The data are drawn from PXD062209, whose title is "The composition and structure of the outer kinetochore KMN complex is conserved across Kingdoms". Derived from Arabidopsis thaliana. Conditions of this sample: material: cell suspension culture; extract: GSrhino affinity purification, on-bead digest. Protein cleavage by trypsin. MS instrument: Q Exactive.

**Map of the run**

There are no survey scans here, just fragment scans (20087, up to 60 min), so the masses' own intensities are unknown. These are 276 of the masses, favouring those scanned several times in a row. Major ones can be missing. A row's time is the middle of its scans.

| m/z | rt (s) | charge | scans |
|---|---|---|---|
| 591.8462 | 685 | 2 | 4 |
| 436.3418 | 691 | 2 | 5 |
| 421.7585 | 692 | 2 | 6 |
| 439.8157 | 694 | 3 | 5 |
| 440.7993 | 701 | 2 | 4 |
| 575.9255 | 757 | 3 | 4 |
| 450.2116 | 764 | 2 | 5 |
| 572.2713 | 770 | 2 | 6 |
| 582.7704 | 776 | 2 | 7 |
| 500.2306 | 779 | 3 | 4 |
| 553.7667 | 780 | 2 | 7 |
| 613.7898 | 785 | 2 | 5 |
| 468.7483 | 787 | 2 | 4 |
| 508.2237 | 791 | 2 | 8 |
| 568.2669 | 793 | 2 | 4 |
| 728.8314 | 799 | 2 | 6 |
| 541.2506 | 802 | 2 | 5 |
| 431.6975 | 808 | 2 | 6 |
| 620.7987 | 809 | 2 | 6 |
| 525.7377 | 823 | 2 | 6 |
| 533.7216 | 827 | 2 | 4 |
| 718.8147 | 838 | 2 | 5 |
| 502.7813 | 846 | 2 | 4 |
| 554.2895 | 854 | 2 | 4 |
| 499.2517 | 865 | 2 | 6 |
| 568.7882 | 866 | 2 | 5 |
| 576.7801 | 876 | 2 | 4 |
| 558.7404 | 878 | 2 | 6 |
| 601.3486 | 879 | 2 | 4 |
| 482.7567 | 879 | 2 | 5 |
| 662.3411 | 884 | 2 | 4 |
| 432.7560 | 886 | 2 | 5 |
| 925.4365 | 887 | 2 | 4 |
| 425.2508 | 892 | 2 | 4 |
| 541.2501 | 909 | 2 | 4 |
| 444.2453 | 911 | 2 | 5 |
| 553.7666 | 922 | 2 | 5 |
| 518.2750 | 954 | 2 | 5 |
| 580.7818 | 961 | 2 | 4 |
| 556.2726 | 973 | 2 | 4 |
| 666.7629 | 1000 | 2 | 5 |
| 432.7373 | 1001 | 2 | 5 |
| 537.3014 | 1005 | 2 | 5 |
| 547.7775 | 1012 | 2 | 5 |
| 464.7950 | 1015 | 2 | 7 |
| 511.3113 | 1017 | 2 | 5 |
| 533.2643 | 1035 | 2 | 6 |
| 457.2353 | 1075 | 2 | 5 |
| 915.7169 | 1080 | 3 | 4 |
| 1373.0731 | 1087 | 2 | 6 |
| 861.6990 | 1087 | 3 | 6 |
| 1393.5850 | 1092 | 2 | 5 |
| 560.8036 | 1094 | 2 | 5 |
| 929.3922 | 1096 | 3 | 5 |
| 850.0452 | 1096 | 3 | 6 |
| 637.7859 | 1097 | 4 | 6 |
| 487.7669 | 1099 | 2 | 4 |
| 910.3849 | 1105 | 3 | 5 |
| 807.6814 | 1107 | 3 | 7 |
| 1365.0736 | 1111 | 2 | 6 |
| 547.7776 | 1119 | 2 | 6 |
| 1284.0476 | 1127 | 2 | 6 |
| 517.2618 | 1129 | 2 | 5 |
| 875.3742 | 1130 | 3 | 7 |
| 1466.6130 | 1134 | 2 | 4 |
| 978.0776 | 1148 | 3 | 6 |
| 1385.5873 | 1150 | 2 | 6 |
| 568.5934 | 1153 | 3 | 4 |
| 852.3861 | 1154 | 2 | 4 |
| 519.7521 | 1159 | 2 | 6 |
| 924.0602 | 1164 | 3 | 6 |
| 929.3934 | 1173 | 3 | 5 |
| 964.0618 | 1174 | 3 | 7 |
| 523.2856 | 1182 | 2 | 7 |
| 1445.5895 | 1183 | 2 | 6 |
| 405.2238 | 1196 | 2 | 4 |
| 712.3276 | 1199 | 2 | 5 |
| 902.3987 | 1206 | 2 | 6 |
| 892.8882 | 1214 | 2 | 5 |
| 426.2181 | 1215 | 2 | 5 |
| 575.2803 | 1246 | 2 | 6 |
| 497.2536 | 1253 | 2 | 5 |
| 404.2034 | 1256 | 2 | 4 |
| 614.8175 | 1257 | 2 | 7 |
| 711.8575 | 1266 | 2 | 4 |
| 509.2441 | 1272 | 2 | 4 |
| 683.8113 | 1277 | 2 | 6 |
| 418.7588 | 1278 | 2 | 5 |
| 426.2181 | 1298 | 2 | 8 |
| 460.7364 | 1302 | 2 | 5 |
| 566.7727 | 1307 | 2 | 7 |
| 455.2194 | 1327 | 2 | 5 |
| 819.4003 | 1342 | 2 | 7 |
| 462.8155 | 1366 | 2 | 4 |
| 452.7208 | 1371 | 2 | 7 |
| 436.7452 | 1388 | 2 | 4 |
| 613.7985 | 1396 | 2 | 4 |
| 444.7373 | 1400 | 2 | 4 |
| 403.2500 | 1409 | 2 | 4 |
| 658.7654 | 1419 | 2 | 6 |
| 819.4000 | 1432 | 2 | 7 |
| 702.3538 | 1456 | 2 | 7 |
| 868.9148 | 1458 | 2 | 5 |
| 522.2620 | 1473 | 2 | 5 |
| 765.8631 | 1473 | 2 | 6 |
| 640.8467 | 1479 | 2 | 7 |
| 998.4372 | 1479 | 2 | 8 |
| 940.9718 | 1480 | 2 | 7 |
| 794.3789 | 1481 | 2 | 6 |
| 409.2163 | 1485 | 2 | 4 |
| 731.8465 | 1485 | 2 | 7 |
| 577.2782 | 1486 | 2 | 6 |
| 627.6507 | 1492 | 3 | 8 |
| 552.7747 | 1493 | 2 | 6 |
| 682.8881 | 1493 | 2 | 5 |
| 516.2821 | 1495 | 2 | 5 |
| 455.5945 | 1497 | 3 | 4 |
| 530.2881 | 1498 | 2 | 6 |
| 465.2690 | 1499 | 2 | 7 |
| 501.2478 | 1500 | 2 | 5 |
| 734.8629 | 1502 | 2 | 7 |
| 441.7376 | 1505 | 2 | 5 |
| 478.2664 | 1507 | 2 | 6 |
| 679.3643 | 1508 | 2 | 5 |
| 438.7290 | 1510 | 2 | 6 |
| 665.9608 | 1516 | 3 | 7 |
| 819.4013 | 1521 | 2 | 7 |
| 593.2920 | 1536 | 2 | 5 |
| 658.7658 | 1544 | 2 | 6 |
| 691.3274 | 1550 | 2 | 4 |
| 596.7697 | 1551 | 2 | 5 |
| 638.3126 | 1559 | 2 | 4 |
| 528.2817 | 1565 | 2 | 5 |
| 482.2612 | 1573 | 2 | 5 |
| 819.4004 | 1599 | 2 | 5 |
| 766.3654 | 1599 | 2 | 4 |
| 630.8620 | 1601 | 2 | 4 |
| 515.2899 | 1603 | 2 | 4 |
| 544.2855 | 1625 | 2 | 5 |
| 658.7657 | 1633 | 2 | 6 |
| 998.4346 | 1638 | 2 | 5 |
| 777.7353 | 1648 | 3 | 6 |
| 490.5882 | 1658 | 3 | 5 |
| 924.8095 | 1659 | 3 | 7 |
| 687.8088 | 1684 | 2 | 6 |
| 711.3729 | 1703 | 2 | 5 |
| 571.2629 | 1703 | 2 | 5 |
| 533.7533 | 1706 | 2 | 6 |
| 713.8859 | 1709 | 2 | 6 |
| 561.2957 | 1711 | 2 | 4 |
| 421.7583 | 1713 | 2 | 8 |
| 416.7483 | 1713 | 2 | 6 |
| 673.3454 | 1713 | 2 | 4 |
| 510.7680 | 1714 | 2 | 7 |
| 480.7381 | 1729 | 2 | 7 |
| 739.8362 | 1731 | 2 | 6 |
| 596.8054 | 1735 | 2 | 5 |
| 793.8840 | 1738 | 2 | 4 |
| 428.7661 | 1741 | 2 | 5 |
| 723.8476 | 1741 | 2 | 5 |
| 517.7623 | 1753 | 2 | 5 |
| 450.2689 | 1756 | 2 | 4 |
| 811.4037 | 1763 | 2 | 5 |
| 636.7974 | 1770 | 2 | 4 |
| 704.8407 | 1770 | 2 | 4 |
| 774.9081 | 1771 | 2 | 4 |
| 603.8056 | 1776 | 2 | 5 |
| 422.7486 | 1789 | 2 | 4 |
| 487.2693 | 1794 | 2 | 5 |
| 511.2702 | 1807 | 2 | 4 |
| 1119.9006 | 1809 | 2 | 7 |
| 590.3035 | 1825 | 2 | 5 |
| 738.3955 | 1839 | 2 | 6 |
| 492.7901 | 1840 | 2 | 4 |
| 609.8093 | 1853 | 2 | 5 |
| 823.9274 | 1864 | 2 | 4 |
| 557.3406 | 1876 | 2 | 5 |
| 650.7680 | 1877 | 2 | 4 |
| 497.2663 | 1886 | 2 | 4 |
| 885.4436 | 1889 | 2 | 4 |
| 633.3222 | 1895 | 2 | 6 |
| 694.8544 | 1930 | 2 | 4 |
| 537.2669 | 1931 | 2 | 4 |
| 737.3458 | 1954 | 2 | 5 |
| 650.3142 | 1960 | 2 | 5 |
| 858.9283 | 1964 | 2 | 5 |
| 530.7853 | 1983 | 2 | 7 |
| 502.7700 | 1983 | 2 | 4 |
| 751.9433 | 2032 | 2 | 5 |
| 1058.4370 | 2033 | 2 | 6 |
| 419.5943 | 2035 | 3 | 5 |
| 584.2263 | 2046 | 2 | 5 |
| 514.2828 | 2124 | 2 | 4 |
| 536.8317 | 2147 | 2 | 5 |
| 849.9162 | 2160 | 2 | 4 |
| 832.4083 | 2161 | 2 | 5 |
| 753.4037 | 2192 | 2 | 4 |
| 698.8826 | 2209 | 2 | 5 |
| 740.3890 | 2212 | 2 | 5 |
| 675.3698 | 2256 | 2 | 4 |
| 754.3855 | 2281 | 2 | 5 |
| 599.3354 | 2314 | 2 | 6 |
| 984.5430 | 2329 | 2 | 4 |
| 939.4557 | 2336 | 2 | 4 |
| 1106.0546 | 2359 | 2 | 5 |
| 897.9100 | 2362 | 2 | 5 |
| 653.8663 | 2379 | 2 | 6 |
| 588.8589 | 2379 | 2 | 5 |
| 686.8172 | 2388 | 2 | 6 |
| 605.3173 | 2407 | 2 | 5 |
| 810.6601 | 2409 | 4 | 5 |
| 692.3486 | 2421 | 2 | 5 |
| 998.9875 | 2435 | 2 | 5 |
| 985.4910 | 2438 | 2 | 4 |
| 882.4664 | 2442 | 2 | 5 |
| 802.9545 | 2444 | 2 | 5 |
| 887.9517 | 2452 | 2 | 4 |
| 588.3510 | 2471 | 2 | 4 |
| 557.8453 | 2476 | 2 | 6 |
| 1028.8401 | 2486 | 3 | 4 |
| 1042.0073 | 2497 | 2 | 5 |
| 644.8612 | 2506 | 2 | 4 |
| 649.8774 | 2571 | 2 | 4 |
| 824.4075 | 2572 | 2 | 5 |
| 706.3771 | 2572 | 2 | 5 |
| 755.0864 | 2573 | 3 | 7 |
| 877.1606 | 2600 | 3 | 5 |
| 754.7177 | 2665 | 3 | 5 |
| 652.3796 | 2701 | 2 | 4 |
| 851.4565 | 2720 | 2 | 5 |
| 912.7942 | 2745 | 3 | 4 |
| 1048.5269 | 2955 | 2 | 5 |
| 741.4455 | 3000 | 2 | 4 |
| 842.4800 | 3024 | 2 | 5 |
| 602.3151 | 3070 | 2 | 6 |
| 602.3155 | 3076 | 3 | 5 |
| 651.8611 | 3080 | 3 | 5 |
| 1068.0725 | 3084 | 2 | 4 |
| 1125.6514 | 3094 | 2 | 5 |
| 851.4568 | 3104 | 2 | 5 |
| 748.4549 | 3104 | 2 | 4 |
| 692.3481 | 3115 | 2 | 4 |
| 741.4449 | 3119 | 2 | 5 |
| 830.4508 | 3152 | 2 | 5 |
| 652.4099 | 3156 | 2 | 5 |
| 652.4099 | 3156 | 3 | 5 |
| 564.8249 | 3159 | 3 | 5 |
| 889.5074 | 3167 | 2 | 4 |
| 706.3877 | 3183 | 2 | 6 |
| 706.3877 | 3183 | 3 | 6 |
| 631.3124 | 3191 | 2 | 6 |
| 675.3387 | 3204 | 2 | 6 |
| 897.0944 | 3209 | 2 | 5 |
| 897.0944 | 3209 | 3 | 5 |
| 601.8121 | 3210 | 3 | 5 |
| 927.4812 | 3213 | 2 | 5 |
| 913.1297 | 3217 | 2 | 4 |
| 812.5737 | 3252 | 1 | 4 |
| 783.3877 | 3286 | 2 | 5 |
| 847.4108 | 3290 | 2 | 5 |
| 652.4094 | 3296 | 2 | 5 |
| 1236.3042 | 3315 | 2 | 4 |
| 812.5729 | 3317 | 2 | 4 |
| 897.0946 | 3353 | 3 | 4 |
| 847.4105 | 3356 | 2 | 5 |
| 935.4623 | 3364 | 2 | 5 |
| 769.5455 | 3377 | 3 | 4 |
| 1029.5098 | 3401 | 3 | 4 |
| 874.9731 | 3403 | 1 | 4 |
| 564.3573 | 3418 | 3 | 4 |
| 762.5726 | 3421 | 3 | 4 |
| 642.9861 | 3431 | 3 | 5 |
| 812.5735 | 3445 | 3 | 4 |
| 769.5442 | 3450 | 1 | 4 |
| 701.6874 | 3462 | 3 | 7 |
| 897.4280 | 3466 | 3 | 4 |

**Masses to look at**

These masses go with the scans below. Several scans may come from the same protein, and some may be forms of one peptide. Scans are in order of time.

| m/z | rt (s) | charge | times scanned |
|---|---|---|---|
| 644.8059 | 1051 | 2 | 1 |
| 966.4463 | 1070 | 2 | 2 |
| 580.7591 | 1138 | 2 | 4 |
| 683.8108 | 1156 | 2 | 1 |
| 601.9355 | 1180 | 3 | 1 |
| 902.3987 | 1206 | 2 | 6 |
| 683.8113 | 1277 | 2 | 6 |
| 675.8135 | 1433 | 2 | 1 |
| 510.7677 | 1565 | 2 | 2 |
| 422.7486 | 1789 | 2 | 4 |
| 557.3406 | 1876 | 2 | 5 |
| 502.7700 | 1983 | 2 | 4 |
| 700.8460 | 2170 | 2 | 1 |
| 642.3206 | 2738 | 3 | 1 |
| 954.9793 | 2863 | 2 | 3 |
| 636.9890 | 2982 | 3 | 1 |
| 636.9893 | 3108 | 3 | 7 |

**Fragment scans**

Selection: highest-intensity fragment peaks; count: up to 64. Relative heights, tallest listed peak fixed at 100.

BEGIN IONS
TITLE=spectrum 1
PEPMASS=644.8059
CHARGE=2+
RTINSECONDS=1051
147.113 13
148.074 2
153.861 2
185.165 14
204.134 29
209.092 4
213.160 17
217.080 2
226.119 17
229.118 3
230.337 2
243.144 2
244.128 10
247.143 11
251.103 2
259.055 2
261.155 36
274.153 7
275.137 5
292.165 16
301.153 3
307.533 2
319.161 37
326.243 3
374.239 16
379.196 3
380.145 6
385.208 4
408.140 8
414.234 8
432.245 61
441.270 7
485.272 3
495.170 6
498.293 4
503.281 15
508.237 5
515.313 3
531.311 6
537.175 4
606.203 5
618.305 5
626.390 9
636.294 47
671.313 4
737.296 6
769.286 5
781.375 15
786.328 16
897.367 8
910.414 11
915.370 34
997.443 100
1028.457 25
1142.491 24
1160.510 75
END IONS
Match: KYSEYDEINK - confident
From: hypothetical protein (AN1_LOCUS13431, A0A654F8X5)
Peak annotations:
y1	147.113
int. SE	217.080
y2-H2O	243.144
y2-NH3	244.128
int. YS	251.103
y2	261.155
b2-H2O	274.153
b2-NH3	275.137
b2	292.165
y3	374.239
b3	379.196
int. YSE	380.145
int. EYD	408.140
y4-H2O	485.272
int. SEYD	495.170
y4	503.281
b4	508.237
y5	618.305
p-NH3^2+	636.294
y6	781.375
b6	786.328
b7-H2O	897.367
y7	910.414
b7	915.370
y8	997.443
b8	1028.457
b9	1142.491
y9	1160.510

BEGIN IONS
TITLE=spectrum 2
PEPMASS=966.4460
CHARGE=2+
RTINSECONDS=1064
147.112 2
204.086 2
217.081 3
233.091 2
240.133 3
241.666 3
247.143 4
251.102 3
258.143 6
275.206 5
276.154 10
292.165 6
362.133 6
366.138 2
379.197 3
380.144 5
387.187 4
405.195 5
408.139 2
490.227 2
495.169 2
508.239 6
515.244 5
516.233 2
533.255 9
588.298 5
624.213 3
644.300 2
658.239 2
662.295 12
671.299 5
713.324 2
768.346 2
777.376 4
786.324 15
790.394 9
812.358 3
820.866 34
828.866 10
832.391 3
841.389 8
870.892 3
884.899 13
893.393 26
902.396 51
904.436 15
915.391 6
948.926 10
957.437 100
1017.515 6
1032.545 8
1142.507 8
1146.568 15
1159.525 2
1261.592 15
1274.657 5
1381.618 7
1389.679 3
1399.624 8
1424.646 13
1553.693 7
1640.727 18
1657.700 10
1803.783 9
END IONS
Against scan 1, this peptide measures about 643.28 Da heavier. The peaks in common include that scan's b2, b3, b4, b6, b9 and y1. Shifted by that mass: scan 1's y2 to 904.436 (y7 here), y3 to 1017.515 (y8 here), y4 to 1146.568 (y9 here), y5 to 1261.592 (y10 here), y6 to 1424.646 (y11 here).
Match: KYSEYDEINKEQEEK - confident
From: hypothetical protein (AN1_LOCUS13431, A0A654F8X5)
Peak annotations:
y1	147.112
int. SE	217.081
int. YS-H2O	233.091
int. YS	251.102
y2-H2O	258.143
y2	276.154
b2	292.165
int. YSE-H2O	362.133
b3	379.197
int. YSE	380.144
y3-H2O	387.187
y3	405.195
int. EYD	408.139
b4-H2O	490.227
int. SEYD	495.169
b4	508.239
y4-H2O	515.244
y4-NH3	516.233
y4	533.255
y5	662.295
b5	671.299
y12-H2O^2+	768.346
b6	786.324
y6	790.394
y13-NH3^2+	812.358
y13^2+	820.866
b13^2+	828.866
b14^2+	893.393
y14^2+	902.396
y7	904.436
p-H2O^2+	957.437
y8	1017.515
b9	1142.507
y9	1146.568
y10	1261.592
b11-H2O	1381.618
b11	1399.624
y11	1424.646
y12	1553.693
y13	1640.727
y14	1803.783

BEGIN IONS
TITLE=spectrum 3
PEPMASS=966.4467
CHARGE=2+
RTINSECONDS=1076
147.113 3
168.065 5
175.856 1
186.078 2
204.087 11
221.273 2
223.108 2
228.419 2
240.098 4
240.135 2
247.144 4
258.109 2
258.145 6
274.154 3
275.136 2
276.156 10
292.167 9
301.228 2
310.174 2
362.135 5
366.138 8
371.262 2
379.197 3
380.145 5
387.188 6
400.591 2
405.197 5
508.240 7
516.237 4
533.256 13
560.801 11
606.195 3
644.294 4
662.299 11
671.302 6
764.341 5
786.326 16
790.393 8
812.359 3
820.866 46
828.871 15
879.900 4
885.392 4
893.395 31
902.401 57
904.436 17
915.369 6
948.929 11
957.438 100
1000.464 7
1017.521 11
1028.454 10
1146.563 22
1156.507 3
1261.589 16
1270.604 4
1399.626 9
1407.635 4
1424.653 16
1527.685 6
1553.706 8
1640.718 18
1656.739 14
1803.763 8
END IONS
Same precursor as scan 2 and at about the same time. The peaks in common include that scan's y8, y9, y10, y11, y12, y13, y13^2+ and y14^2+.
Match: KYSEYDEINKEQEEK - confident
From: hypothetical protein (AN1_LOCUS13431, A0A654F8X5)
Peak annotations:
y1	147.113
int. EQ-H2O	240.098
int. EQ	258.109
y2-H2O	258.145
b2-H2O	274.154
b2-NH3	275.136
y2	276.156
b2	292.167
int. YSE-H2O	362.135
b3	379.197
int. YSE	380.145
y3-H2O	387.188
y3	405.197
b4	508.240
y4	533.256
y5-H2O	644.294
y5	662.299
b5	671.302
b6	786.326
y6	790.393
y13-NH3^2+	812.359
y13^2+	820.866
b13^2+	828.871
b14^2+	893.395
y14^2+	902.401
y7	904.436
b7	915.369
p-H2O^2+	957.438
a8	1000.464
y8	1017.521
b8	1028.454
y9	1146.563
y10	1261.589
b10	1270.604
b11	1399.626
y11-NH3	1407.635
y11	1424.653
b12	1527.685
y12	1553.706
y13	1640.718
b13	1656.739

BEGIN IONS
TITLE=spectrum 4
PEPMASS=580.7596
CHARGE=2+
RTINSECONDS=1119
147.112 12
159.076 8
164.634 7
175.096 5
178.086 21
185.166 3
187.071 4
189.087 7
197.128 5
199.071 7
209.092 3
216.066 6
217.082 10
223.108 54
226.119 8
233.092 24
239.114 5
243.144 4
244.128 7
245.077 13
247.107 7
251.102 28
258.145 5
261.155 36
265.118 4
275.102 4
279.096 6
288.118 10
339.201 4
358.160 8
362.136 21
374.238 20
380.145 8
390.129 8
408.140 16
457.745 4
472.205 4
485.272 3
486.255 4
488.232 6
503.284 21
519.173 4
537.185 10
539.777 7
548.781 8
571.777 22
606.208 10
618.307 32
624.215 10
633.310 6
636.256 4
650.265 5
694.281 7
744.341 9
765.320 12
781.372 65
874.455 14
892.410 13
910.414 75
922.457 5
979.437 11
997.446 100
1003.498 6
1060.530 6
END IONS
Against scan 1, this peptide measures about 128.09 Da lighter. The peaks in common include that scan's y1, y2, y3, y4, y5, y6, y7 and y8. Shifted by that mass: that scan's b3 to 251.102 (b2 here), b4 to 380.145 (b3 here).
Match: YSEYDEINK - confident
From: hypothetical protein (AN1_LOCUS13431, A0A654F8X5)
Peak annotations:
y1	147.112
int. SE-CO	189.087
int. SE-H2O	199.071
int. SE	217.082
a2	223.108
b2-H2O	233.092
y2-H2O	243.144
y2-NH3	244.128
int. DE	245.077
b2	251.102
y2	261.155
int. YD	279.096
int. DEI	358.160
b3-H2O	362.136
y3	374.238
b3	380.145
int. EYD-H2O	390.129
int. EYD	408.140
int. DEIN	472.205
y4-H2O	485.272
y4-NH3	486.255
y4	503.284
int. EYDE	537.185
y5	618.307
y6	781.372
y7-H2O	892.410
y7	910.414
y8-H2O	979.437
y8	997.446
Probably mixed in: TGELQEEVEK, charge 2, m/z 581.28; its peaks: b2 159.076, b3 288.118, y5 633.310, y7 874.455, y8 1003.498

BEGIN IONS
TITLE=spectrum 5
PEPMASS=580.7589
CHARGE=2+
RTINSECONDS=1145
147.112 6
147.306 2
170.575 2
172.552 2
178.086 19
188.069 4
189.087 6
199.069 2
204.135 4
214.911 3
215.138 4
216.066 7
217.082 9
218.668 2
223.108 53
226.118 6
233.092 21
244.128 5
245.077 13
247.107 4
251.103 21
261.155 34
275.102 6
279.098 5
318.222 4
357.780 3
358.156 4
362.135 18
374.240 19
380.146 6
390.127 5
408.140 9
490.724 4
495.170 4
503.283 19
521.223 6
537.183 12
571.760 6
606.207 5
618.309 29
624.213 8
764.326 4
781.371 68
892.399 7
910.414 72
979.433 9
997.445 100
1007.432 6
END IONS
Same precursor as scan 4 and at about the same time. The peaks in common include that scan's y1, y2, y3, y4, y5, y6, y7 and y8.
Match: YSEYDEINK - confident
From: hypothetical protein (AN1_LOCUS13431, A0A654F8X5)
Peak annotations:
y1	147.112
int. SE-CO	189.087
int. SE-H2O	199.069
int. SE	217.082
a2	223.108
b2-H2O	233.092
y2-NH3	244.128
int. DE	245.077
b2	251.103
y2	261.155
int. YD	279.098
b3-H2O	362.135
y3	374.240
b3	380.146
int. EYD-H2O	390.127
int. EYD	408.140
int. SEYD	495.170
y4	503.283
int. YDEI	521.223
int. EYDE	537.183
y5	618.309
y6	781.371
y7-H2O	892.399
y7	910.414
y8-H2O	979.433
y8	997.445

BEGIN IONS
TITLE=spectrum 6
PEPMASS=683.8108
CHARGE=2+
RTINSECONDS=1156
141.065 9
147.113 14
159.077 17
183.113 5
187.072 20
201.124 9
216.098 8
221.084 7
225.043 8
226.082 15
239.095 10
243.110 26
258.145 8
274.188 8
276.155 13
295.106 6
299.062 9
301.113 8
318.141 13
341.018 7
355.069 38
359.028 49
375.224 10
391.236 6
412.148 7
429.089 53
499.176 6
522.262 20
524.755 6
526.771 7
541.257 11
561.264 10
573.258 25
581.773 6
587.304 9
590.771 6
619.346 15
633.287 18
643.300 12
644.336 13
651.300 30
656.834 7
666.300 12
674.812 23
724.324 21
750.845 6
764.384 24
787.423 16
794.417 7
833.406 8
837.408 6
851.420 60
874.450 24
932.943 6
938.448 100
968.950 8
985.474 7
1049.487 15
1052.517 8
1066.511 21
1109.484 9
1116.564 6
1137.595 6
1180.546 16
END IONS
Match: GENQSSLEM(ox)VEK - confident
From: hypothetical protein (AN1_LOCUS13431, A0A654F8X5)
Peak annotations:
y1	147.113
a2	159.077
int. SL-H2O	183.113
b2	187.072
int. SL	201.124
int. QS	216.098
int. NQ	243.110
y2-H2O	258.145
y2	276.155
b3	301.113
y3	375.224
b4-NH3	412.148
b5-NH3	499.176
y4	522.262
y9-H2O^2+	524.755
y10-H2O^2+	581.773
y5-CH4SO	587.304
y10^2+	590.771
y5-H2O	633.287
y5	651.300
p-H2O^2+	674.812
y6	764.384
y7-CH4SO	787.423
y7-H2O	833.406
y7	851.420
y8-CH4SO	874.450
y8	938.448
y9-NH3	1049.487
y9	1066.511
y10	1180.546

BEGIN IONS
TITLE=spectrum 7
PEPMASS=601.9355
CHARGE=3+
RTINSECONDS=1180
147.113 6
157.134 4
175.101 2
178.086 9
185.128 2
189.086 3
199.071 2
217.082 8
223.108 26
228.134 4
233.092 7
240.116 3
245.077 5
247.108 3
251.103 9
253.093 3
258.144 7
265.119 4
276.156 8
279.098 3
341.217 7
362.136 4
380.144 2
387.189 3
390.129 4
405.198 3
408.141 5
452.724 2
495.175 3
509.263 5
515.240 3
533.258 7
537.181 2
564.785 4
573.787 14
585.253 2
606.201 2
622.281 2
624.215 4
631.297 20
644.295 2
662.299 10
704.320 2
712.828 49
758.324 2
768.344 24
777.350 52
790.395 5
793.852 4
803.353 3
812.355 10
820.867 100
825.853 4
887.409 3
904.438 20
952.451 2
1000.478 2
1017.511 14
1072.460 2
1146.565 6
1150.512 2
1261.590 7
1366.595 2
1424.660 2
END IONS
Relative to scan 2, this peptide measures about 128.09 Da lighter. Recurring here: that scan's y5, y6, y7, y8, y9, y10, y11 and y13^2+. Moved by the same mass: that scan's b3 to 251.103 (b2 here), b4 to 380.144 (b3 here).
Match: YSEYDEINKEQEEK - confident
From: hypothetical protein (AN1_LOCUS13431, A0A654F8X5)
Peak annotations:
y1	147.113
int. SE-CO	189.086
int. SE-H2O	199.071
int. SE	217.082
a2	223.108
int. IN	228.134
b2-H2O	233.092
int. DE	245.077
b2	251.103
y2-H2O	258.144
y2	276.156
int. YD	279.098
b3-H2O	362.136
b3	380.144
y3-H2O	387.189
int. EYD-H2O	390.129
y3	405.198
int. EYD	408.141
y7^2+	452.724
int. SEYD	495.175
y8^2+	509.263
y4-H2O	515.240
y4	533.258
int. EYDE	537.181
y9-H2O^2+	564.785
y9^2+	573.787
y10^2+	631.297
y5-H2O	644.295
y5	662.299
y11-NH3^2+	704.320
y11^2+	712.828
y12-H2O^2+	768.344
y12^2+	777.350
y6	790.395
y13-NH3^2+	812.355
y13^2+	820.867
y7-NH3	887.409
y7	904.438
y8	1017.511
y9	1146.565
y10	1261.590
y11	1424.660

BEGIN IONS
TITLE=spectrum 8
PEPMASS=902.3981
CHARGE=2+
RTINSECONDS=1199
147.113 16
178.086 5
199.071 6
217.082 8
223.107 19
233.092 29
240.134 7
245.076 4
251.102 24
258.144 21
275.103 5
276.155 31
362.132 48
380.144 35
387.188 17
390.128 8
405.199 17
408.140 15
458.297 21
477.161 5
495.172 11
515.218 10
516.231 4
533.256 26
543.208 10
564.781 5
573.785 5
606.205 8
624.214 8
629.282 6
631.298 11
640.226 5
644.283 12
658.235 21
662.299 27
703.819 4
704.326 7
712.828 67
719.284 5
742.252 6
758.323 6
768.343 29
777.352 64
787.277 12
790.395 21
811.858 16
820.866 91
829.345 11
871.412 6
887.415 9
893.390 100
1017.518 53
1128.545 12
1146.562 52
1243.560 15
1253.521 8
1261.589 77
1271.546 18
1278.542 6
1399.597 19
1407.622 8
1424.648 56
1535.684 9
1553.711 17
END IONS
Same neutral mass as scan 7, in a different charge state and at about the same time. Shared peaks include scan 7's y9, y9^2+, y10, y10^2+, y11, y11^2+, y12^2+ and y13^2+.
Match: YSEYDEINKEQEEK - confident
From: hypothetical protein (AN1_LOCUS13431, A0A654F8X5)
Peak annotations:
y1	147.113
int. SE-H2O	199.071
int. SE	217.082
a2	223.107
b2-H2O	233.092
int. DE	245.076
b2	251.102
y2-H2O	258.144
y2	276.155
b3-H2O	362.132
b3	380.144
y3-H2O	387.188
int. EYD-H2O	390.128
y3	405.199
int. EYD	408.140
int. SEYD	495.172
y4-NH3	516.231
y4	533.256
b4	543.208
y9-H2O^2+	564.781
y9^2+	573.785
y10^2+	631.298
b5-H2O	640.226
y5-H2O	644.283
b5	658.235
y5	662.299
y11-H2O^2+	703.819
y11-H2O^2+ isotope	704.326
y11^2+	712.828
y12-H2O^2+	768.343
y12^2+	777.352
b6	787.277
y6	790.395
y13-H2O^2+	811.858
y13^2+	820.866
b13^2+	829.345
y7-NH3	887.415
p-H2O^2+	893.390
y8	1017.518
y9-H2O	1128.545
y9	1146.562
b10-H2O	1253.521
y10	1261.589
b10	1271.546
b11	1399.597
y11-NH3	1407.622
y11	1424.648
y12-H2O	1535.684

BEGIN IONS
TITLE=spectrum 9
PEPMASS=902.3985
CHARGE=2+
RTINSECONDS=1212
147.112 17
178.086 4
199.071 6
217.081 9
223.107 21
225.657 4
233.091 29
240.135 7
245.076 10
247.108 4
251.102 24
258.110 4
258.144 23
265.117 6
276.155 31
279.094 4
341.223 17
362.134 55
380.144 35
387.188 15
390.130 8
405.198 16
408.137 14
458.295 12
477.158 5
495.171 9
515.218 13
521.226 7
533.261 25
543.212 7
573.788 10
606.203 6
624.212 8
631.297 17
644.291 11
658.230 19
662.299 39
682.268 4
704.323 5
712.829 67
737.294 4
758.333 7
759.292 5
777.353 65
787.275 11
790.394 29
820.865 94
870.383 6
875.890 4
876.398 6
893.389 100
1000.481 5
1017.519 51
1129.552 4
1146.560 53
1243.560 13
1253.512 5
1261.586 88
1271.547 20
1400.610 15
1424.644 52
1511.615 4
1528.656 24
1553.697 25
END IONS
The same precursor as scan 8 and at about the same time. The peaks in common include scan 8's y9, y9^2+, y10, y10^2+, y11, y11^2+, y12^2+ and y13^2+.
Match: YSEYDEINKEQEEK - confident
From: hypothetical protein (AN1_LOCUS13431, A0A654F8X5)
Peak annotations:
y1	147.112
int. SE-H2O	199.071
int. SE	217.081
a2	223.107
b2-H2O	233.091
int. DE	245.076
b2	251.102
int. EQ	258.110
y2-H2O	258.144
y2	276.155
b3-H2O	362.134
b3	380.144
y3-H2O	387.188
int. EYD-H2O	390.130
y3	405.198
int. EYD	408.137
int. SEYD	495.171
int. YDEI	521.226
y4	533.261
b4	543.212
y9^2+	573.788
y10^2+	631.297
y5-H2O	644.291
b5	658.230
y5	662.299
y11-NH3^2+	704.323
y11^2+	712.829
y12^2+	777.353
b6	787.275
y6	790.394
y13^2+	820.865
p-H2O^2+	893.389
y8-NH3	1000.481
y8	1017.519
y9	1146.560
y10	1261.586
b10	1271.547
y11	1424.644
b12-NH3	1511.615
b12	1528.656
y12	1553.697

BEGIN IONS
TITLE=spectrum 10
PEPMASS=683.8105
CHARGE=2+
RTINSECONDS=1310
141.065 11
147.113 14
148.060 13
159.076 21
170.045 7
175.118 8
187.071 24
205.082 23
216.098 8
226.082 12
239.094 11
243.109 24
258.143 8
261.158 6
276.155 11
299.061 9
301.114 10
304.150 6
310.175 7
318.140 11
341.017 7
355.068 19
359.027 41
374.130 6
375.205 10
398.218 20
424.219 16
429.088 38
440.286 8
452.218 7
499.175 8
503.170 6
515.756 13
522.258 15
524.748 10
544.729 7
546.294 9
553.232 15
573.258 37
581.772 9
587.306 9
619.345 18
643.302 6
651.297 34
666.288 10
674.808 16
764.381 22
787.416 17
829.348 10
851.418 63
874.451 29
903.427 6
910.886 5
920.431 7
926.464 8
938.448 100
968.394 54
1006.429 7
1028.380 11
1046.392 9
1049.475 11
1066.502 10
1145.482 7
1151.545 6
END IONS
The same precursor as scan 6, but 3 min later. The peaks in common include scan 6's y1, y2, y4, y5, y6, y7, y8 and y9.
Match: GENQSSLEM(ox)VEK - confident
From: hypothetical protein (AN1_LOCUS13431, A0A654F8X5)
Peak annotations:
y1	147.113
a2	159.076
b2	187.071
y2-H2O	258.143
y2	276.155
b3	301.114
b5-NH3	499.175
y4	522.258
y9-H2O^2+	524.748
y10-H2O^2+	581.772
y5-CH4SO	587.306
y5	651.297
p-H2O^2+	674.808
y6	764.381
y7-CH4SO	787.416
y7	851.418
y8-CH4SO	874.451
y8-H2O	920.431
y8	938.448
y9-NH3	1049.475
y9	1066.502

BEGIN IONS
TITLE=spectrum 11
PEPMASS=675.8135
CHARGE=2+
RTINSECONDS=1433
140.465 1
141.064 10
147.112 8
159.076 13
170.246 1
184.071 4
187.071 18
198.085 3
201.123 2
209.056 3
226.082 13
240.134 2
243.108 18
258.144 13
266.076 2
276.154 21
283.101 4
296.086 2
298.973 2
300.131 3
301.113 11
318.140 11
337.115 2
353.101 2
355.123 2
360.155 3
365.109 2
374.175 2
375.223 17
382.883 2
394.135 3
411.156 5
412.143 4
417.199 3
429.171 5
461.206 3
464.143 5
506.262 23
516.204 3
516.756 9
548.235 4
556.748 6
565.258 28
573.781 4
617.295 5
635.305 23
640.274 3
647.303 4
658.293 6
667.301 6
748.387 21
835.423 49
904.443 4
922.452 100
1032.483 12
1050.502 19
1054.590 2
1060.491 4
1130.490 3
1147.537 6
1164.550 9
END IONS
Relative to scan 10, the neutral mass is about 15.99 Da lighter. Recurring here: scan 10's b2, b3, y1 and y2. Shifted by that mass: that scan's y4 to 506.262, y5 to 635.305, y6 to 748.387, y7 to 835.423, y8 to 922.452.
Match: GENQSSLEMVEK - confident
From: hypothetical protein (AN1_LOCUS13431, A0A654F8X5)
Peak annotations:
y1	147.112
a2	159.076
b2	187.071
int. SL	201.123
int. NQ	243.108
y2-H2O	258.144
y2	276.154
b3-H2O	283.101
b3	301.113
int. EMV	360.155
int. LEM	374.175
y3	375.223
b4-H2O	411.156
b4-NH3	412.143
int. SSLE	417.199
b4	429.171
int. SLEM	461.206
y4	506.262
b5	516.204
y9-H2O^2+	516.756
y10-H2O^2+	573.781
y5-H2O	617.295
y5	635.305
y11^2+	647.303
p-NH3^2+	667.301
y6	748.387
y7	835.423
y8-H2O	904.443
y8	922.452
y9	1050.502
y10-NH3	1147.537
y10	1164.550

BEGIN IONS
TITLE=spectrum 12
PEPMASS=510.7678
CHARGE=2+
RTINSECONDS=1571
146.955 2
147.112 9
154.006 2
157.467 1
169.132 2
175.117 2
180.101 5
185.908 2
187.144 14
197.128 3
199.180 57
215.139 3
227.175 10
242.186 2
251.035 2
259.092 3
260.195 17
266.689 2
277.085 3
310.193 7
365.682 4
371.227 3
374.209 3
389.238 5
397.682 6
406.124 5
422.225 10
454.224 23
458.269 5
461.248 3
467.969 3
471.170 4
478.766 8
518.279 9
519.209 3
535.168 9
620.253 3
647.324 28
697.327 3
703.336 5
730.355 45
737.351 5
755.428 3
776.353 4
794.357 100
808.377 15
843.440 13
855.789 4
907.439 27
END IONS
Match: LLM(ox)EEELK - confident
From: hypothetical protein (AN1_LOCUS13431, A0A654F8X5)
Peak annotations:
y1	147.112
a2	199.180
b2	227.175
y2-H2O	242.186
int. EE	259.092
y2	260.195
int. M(ox)E	277.085
y6-CH4SO^2+	365.682
y3-H2O	371.227
b3	374.209
y3	389.238
y6^2+	397.682
int. M(ox)EE	406.124
y7-CH4SO^2+	422.225
y7^2+	454.224
p-CH4SO^2+	478.766
y4	518.279
int. LM(ox)EE	519.209
int. M(ox)EEE	535.168
y5	647.324
y6-CH4SO	730.355
y6-H2O	776.353
y6	794.357
y7-CH4SO	843.440
y7	907.439

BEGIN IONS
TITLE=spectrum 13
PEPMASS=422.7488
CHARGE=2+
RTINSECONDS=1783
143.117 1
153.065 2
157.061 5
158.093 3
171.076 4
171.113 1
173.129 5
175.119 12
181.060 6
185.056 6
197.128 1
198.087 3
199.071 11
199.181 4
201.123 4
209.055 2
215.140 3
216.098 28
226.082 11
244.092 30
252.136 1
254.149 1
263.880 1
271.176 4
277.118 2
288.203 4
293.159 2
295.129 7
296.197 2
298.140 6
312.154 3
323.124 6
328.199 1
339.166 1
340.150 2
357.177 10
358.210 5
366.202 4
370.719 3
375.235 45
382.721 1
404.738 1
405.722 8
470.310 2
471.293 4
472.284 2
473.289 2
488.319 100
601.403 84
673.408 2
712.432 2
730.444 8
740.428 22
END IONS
Match: NEIISIR - confident
From: hypothetical protein (AN1_LOCUS13431, A0A654F8X5)
Peak annotations:
y1-NH3	158.093
int. IS-CO	173.129
y1	175.119
int. IS	201.123
a2	216.098
b2-H2O	226.082
b2	244.092
y2-NH3	271.176
y2	288.203
b3-H2O	339.166
b3-NH3	340.150
b3	357.177
y3-NH3	358.210
y3	375.235
y4-H2O	470.310
y4-NH3	471.293
y4	488.319
y5	601.403
y6-H2O	712.432
y6	730.444

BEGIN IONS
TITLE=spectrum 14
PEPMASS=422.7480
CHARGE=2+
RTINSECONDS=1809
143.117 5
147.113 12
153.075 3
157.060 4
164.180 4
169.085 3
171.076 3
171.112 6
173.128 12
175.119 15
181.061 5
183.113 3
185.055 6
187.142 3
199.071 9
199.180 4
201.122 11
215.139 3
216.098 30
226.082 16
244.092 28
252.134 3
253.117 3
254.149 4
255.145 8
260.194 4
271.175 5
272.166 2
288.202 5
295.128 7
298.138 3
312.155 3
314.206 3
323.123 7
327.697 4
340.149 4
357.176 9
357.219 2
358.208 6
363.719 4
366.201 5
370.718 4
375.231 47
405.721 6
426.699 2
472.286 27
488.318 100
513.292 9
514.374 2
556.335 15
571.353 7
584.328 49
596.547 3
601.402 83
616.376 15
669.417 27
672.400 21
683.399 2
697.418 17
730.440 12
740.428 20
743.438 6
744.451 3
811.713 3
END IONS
Same precursor as scan 13 and at about the same time. Shared peaks include that scan's b2, b3, y1, y2, y3, y4, y5 and y6.
Match: NEIISIR - confident
From: hypothetical protein (AN1_LOCUS13431, A0A654F8X5)
Peak annotations:
int. IS-CO	173.128
y1	175.119
int. IS-H2O	183.113
int. IS	201.122
a2	216.098
b2-H2O	226.082
b2	244.092
y2-NH3	271.175
y2	288.202
int. IIS	314.206
b3-NH3	340.149
b3	357.176
y3-H2O	357.219
y3-NH3	358.208
y3	375.231
y4	488.318
y5	601.402
y6	730.440

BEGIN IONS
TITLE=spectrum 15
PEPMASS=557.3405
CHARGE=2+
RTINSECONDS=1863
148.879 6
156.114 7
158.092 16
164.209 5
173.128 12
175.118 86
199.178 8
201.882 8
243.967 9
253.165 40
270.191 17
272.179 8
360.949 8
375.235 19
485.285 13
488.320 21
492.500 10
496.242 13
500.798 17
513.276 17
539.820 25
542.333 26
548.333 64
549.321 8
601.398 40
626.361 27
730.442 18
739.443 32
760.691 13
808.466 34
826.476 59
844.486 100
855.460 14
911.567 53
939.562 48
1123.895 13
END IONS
Compared with scan 13, the neutral mass is about 269.18 Da heavier. Recurring here: scan 13's y1, y3, y4, y5 and y6. Shifted by that mass: that scan's b2 to 513.276 (b4 here), b3 to 626.361 (b5 here).
Match: LRNEIISIR - confident
From: hypothetical protein (AN1_LOCUS13431, A0A654F8X5)
Peak annotations:
y1-NH3	158.092
y1	175.118
b2-NH3	253.165
b2	270.191
y3	375.235
a4	485.285
y4	488.320
y8^2+	500.798
b4	513.276
p-H2O^2+	548.333
y5	601.398
b5	626.361
y6	730.442
b6	739.443
b7-H2O	808.466
b7	826.476
y7	844.486
a8	911.567
b8	939.562

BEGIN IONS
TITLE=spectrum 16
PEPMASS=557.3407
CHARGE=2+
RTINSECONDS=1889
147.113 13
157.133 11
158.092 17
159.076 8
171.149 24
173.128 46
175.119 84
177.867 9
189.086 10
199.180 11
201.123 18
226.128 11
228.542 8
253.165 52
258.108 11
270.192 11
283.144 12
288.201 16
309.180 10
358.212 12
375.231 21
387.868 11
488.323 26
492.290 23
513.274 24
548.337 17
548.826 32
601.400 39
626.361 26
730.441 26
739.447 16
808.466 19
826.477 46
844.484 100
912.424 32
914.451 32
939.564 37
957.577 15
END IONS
The same precursor as scan 15 and at about the same time. Recurring here: scan 15's b7, b8, y1, y3, y4, y5, y6 and y7.
Match: LRNEIISIR - confident
From: hypothetical protein (AN1_LOCUS13431, A0A654F8X5)
Peak annotations:
y1-NH3	158.092
int. IS-CO	173.128
y1	175.119
int. IS	201.123
b2-NH3	253.165
b2	270.192
y2	288.201
y3-NH3	358.212
y3	375.231
y4	488.323
y8-NH3^2+	492.290
b4	513.274
p-H2O^2+	548.337
p-NH3^2+	548.826
y5	601.400
b5	626.361
y6	730.441
b6	739.447
b7-H2O	808.466
b7	826.477
y7	844.484
b8	939.564

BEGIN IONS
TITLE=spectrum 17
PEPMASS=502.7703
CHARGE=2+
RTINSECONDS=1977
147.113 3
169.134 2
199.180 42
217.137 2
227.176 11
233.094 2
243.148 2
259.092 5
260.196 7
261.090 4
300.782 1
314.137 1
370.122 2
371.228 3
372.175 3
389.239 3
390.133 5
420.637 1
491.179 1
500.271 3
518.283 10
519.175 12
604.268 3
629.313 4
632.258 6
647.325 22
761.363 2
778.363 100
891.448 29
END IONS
Relative to scan 12, the neutral mass is about 16.00 Da lighter. Shared peaks include that scan's b2, y1, y2, y3, y4 and y5. Shifted by that mass: scan 12's y6 to 778.363, y7 to 891.448.
Match: LLMEEELK - confident
From: hypothetical protein (AN1_LOCUS13431, A0A654F8X5)
Peak annotations:
y1	147.113
a2	199.180
b2	227.176
int. ME-CO	233.094
int. EE	259.092
y2	260.196
int. ME	261.090
y3-H2O	371.228
int. EEL	372.175
y3	389.239
int. MEE	390.133
y4-H2O	500.271
y4	518.283
int. MEEE	519.175
y5-H2O	629.313
y5	647.325
y6	778.363
y7	891.448

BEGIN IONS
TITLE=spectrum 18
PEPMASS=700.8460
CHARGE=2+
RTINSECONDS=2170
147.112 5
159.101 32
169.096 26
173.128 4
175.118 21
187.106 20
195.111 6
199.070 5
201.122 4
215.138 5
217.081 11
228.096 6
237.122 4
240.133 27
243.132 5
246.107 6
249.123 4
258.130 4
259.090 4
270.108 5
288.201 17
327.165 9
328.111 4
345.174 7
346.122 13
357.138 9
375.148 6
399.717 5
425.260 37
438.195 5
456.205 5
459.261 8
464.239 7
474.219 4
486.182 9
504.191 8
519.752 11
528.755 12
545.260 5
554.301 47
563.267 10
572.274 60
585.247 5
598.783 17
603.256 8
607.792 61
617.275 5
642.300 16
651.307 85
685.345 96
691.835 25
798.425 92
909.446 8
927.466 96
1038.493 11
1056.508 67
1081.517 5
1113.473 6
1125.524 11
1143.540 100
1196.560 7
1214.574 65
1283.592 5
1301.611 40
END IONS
Match: VSASEELMEHLR - confident
From: hypothetical protein (AN1_LOCUS13431, A0A654F8X5)
Peak annotations:
b2-H2O	169.096
y1	175.118
b2	187.106
int. SE-H2O	199.070
int. EL-CO	215.138
int. SE	217.081
int. SAS-H2O	228.096
b3-H2O	240.133
int. EL	243.132
int. SAS	246.107
int. EE	259.090
y2	288.201
b4-H2O	327.165
int. SEE-H2O	328.111
b4	345.174
int. SEE	346.122
int. SASE	375.148
y6^2+	399.717
y3	425.260
b5-H2O	456.205
y7^2+	464.239
b5	474.219
y8-H2O^2+	519.752
y8^2+	528.755
y4	554.301
y9-H2O^2+	563.267
y9^2+	572.274
b6-H2O	585.247
y10-H2O^2+	598.783
b6	603.256
y10^2+	607.792
y11-H2O^2+	642.300
y11^2+	651.307
y5	685.345
p-H2O^2+	691.835
y6	798.425
y7-H2O	909.446
y7	927.466
y8-H2O	1038.493
y8	1056.508
b10	1113.473
y9-H2O	1125.524
y9	1143.540
y10-H2O	1196.560
y10	1214.574
y11-H2O	1283.592
y11	1301.611

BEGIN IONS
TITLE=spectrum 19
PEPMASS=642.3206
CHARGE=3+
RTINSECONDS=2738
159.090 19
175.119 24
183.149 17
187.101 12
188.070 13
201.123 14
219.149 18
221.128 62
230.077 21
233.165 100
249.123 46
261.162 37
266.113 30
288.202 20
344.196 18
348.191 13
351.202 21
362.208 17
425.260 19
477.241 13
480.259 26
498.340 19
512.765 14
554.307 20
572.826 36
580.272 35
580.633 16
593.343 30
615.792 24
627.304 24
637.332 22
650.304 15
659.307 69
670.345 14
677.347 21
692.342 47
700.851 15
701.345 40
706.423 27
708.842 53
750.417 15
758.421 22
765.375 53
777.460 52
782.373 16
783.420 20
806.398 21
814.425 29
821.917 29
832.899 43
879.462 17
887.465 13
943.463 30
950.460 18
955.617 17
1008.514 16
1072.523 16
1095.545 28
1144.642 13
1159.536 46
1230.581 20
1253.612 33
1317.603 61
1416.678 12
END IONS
Relative to scan 18, this peptide measures about 524.26 Da heavier. Recurring here: scan 18's y1, y2, y3 and y4.
Match: FLTFVSASEELM(ox)EHLR - confident
From: hypothetical protein (AN1_LOCUS13431, A0A654F8X5)
Peak annotations:
y1	175.119
int. TF-CO	221.128
a2	233.165
int. TF	249.123
b2	261.162
y2	288.202
b3-H2O	344.196
int. TFV	348.191
b3	362.208
y3	425.260
y4	554.307
y9^2+	580.272
y10^2+	615.792
y11-CH4SO^2+	627.304
y11-H2O^2+	650.304
y11^2+	659.307
y5	701.345
y12^2+	708.842
y13^2+	782.373
y6	814.425
y14^2+	832.899
y7-CH4SO	879.462
y7	943.463
y8-CH4SO	1008.514
y9-CH4SO	1095.545
y9	1159.536
y10	1230.581
y11-CH4SO	1253.612
y11	1317.603
y12	1416.678

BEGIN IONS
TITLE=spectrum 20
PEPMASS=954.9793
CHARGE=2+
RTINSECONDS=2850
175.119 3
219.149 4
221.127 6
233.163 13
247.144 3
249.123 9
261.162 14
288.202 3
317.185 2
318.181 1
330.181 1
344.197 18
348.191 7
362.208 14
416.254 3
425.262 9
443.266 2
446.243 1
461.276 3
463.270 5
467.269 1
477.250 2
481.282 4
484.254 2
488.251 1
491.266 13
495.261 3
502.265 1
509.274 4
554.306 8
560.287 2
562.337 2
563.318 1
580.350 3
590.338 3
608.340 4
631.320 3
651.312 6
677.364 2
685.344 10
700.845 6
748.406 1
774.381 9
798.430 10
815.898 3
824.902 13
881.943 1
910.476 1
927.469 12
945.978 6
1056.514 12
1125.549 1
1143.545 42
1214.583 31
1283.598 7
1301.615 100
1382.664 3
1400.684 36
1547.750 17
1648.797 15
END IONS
Against scan 19, the neutral mass is about 16.00 Da lighter. Shared peaks include that scan's b2, b3, y1, y2, y3 and y4. Shifted by that mass: that scan's y5 to 685.344, y6 to 798.430, y7 to 927.469, y9 to 1143.545, y10 to 1214.583.
Match: FLTFVSASEELMEHLR - confident
From: hypothetical protein (AN1_LOCUS13431, A0A654F8X5)
Peak annotations:
y1	175.119
int. FV-CO	219.149
int. TF-CO	221.127
a2	233.163
int. FV	247.144
int. TF	249.123
b2	261.162
y2	288.202
int. TFV-H2O	330.181
b3-H2O	344.197
int. TFV	348.191
b3	362.208
y3	425.262
int. LTFV	461.276
a4	481.282
b4-H2O	491.266
b4	509.274
y4	554.306
a5	580.350
b5-H2O	590.338
b5	608.340
y11^2+	651.312
b6-H2O	677.364
y5	685.344
y12^2+	700.845
b7-H2O	748.406
y13^2+	774.381
y6	798.430
y14-H2O^2+	815.898
y14^2+	824.902
y7	927.469
p-H2O^2+	945.978
y8	1056.514
y9	1143.545
y10	1214.583
y11-H2O	1283.598
y11	1301.615
y12-H2O	1382.664
y12	1400.684
y13	1547.750
y14	1648.797

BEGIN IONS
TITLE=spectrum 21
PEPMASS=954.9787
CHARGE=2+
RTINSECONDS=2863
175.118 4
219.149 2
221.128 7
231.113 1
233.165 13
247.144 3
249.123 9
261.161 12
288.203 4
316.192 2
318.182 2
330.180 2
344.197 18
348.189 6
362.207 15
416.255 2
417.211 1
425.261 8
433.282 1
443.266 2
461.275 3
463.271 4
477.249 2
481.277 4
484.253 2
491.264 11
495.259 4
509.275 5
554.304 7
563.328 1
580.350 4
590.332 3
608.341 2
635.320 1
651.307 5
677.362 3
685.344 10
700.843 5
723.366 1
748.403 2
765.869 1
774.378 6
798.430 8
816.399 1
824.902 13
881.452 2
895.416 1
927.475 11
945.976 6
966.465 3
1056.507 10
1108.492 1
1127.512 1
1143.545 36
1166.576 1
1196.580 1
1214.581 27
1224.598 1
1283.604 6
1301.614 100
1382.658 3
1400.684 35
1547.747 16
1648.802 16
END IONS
Same precursor as scan 20 and at about the same time. Shared peaks include that scan's y11, y11^2+, y12, y12^2+, y13, y13^2+, y14 and y14^2+.
Match: FLTFVSASEELMEHLR - confident
From: hypothetical protein (AN1_LOCUS13431, A0A654F8X5)
Peak annotations:
y1	175.118
int. FV-CO	219.149
int. TF-CO	221.128
int. TF-H2O	231.113
a2	233.165
int. FV	247.144
int. TF	249.123
b2	261.161
y2	288.203
int. TFV-H2O	330.180
b3-H2O	344.197
int. TFV	348.189
b3	362.207
y3	425.261
int. LTFV	461.275
a4	481.277
b4-H2O	491.264
b4	509.275
y4	554.304
a5	580.350
b5-H2O	590.332
b5	608.341
y11^2+	651.307
b6-H2O	677.362
y5	685.344
y12^2+	700.843
b7-H2O	748.403
y13-NH3^2+	765.869
y13^2+	774.378
y6	798.430
y14-NH3^2+	816.399
y14^2+	824.902
y15^2+	881.452
y7	927.475
p-H2O^2+	945.976
y8	1056.507
y9	1143.545
y10-H2O	1196.580
y10	1214.581
b11	1224.598
y11-H2O	1283.604
y11	1301.614
y12-H2O	1382.658
y12	1400.684
y13	1547.747
y14	1648.802

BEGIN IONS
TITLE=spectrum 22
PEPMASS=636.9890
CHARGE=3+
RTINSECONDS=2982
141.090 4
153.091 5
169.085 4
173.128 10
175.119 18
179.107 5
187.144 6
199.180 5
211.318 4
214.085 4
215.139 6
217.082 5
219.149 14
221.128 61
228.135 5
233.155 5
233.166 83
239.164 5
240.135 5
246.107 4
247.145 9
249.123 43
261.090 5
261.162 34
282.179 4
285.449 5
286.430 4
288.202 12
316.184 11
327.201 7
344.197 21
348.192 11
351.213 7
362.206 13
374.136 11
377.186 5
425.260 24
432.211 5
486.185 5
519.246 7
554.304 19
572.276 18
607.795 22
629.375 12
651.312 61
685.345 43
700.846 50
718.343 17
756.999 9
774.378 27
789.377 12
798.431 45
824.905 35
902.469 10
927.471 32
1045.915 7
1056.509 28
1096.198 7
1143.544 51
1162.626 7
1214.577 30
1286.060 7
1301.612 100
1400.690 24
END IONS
Same neutral mass as scan 20, in a different charge state, but 2 min later. Recurring here: that scan's y9, y10, y11, y11^2+, y12, y12^2+, y13^2+ and y14^2+.
Match: FLTFVSASEELMEHLR - confident
From: hypothetical protein (AN1_LOCUS13431, A0A654F8X5)
Peak annotations:
y1	175.119
int. LT-CO	187.144
int. LT	215.139
int. SE	217.082
int. FV-CO	219.149
int. TF-CO	221.128
a2	233.166
int. SAS	246.107
int. FV	247.145
int. TF	249.123
int. ME	261.090
b2	261.162
y2	288.202
b3-H2O	344.197
int. TFV	348.192
b3	362.206
y3	425.260
y4	554.304
y9^2+	572.276
y10^2+	607.795
y11^2+	651.312
y5	685.345
y12^2+	700.846
y13^2+	774.378
y6	798.431
y14^2+	824.905
y7	927.471
y8	1056.509
y9	1143.544
y10	1214.577
y11	1301.612
y12	1400.690

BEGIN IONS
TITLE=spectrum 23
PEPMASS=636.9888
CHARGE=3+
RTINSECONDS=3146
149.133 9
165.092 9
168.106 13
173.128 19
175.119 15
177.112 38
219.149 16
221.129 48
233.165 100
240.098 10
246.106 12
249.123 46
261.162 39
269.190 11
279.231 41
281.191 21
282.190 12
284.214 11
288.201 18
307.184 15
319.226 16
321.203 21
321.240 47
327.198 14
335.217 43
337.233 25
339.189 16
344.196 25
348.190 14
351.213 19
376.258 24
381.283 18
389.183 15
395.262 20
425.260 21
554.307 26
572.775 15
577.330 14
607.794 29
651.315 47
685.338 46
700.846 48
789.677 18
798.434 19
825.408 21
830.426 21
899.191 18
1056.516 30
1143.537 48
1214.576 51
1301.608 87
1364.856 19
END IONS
The same neutral mass as scan 20, in a different charge state, but 5 min later. Shared peaks include scan 20's y5, y6, y8, y9, y10, y11, y11^2+ and y12^2+.
Match: FLTFVSASEELMEHLR - confident
From: hypothetical protein (AN1_LOCUS13431, A0A654F8X5)
Peak annotations:
y1	175.119
int. TF-CO	221.129
a2	233.165
int. SAS	246.106
int. TF	249.123
b2	261.162
y2	288.201
b3-H2O	344.196
int. TFV	348.190
y3	425.260
y4	554.307
y10^2+	607.794
y11^2+	651.315
y5	685.338
y12^2+	700.846
y6	798.434
y8	1056.516
y9	1143.537
y10	1214.576
y11	1301.608

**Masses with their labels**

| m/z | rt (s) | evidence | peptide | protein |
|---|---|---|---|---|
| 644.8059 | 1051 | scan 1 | KYSEYDEINK | hypothetical protein (A0A654F8X5) |
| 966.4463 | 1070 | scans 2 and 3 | KYSEYDEINKEQEEK | hypothetical protein (A0A654F8X5) |
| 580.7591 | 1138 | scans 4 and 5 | YSEYDEINK | hypothetical protein (A0A654F8X5) |
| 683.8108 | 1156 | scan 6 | GENQSSLEM(ox)VEK | hypothetical protein (A0A654F8X5) |
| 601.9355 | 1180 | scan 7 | YSEYDEINKEQEEK | hypothetical protein (A0A654F8X5) |
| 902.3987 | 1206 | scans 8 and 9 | YSEYDEINKEQEEK | hypothetical protein (A0A654F8X5) |
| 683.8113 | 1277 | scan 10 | GENQSSLEM(ox)VEK | hypothetical protein (A0A654F8X5) |
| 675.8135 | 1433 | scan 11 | GENQSSLEMVEK | hypothetical protein (A0A654F8X5) |
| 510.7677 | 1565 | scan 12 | LLM(ox)EEELK | hypothetical protein (A0A654F8X5) |
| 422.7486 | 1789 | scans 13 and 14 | NEIISIR | hypothetical protein (A0A654F8X5) |
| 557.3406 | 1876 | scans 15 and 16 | LRNEIISIR | hypothetical protein (A0A654F8X5) |
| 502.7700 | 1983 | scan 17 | LLMEEELK | hypothetical protein (A0A654F8X5) |
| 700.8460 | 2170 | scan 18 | VSASEELMEHLR | hypothetical protein (A0A654F8X5) |
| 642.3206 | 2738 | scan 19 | FLTFVSASEELM(ox)EHLR | hypothetical protein (A0A654F8X5) |
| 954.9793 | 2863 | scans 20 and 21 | FLTFVSASEELMEHLR | hypothetical protein (A0A654F8X5) |
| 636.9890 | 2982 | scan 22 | FLTFVSASEELMEHLR | hypothetical protein (A0A654F8X5) |
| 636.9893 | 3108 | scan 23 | FLTFVSASEELMEHLR | hypothetical protein (A0A654F8X5) |

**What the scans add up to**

- Scans 1, 2, 3, 4, 5, 6, 7, 8, 9, 10, 11, 12, 13, 14, 15, 16, 17, 18, 19, 20, 21, 22 and 23: 10 peptides of hypothetical protein (AN1_LOCUS13431, A0A654F8X5). These scans cover residues 19-70 and 83-90 of its 289 residues.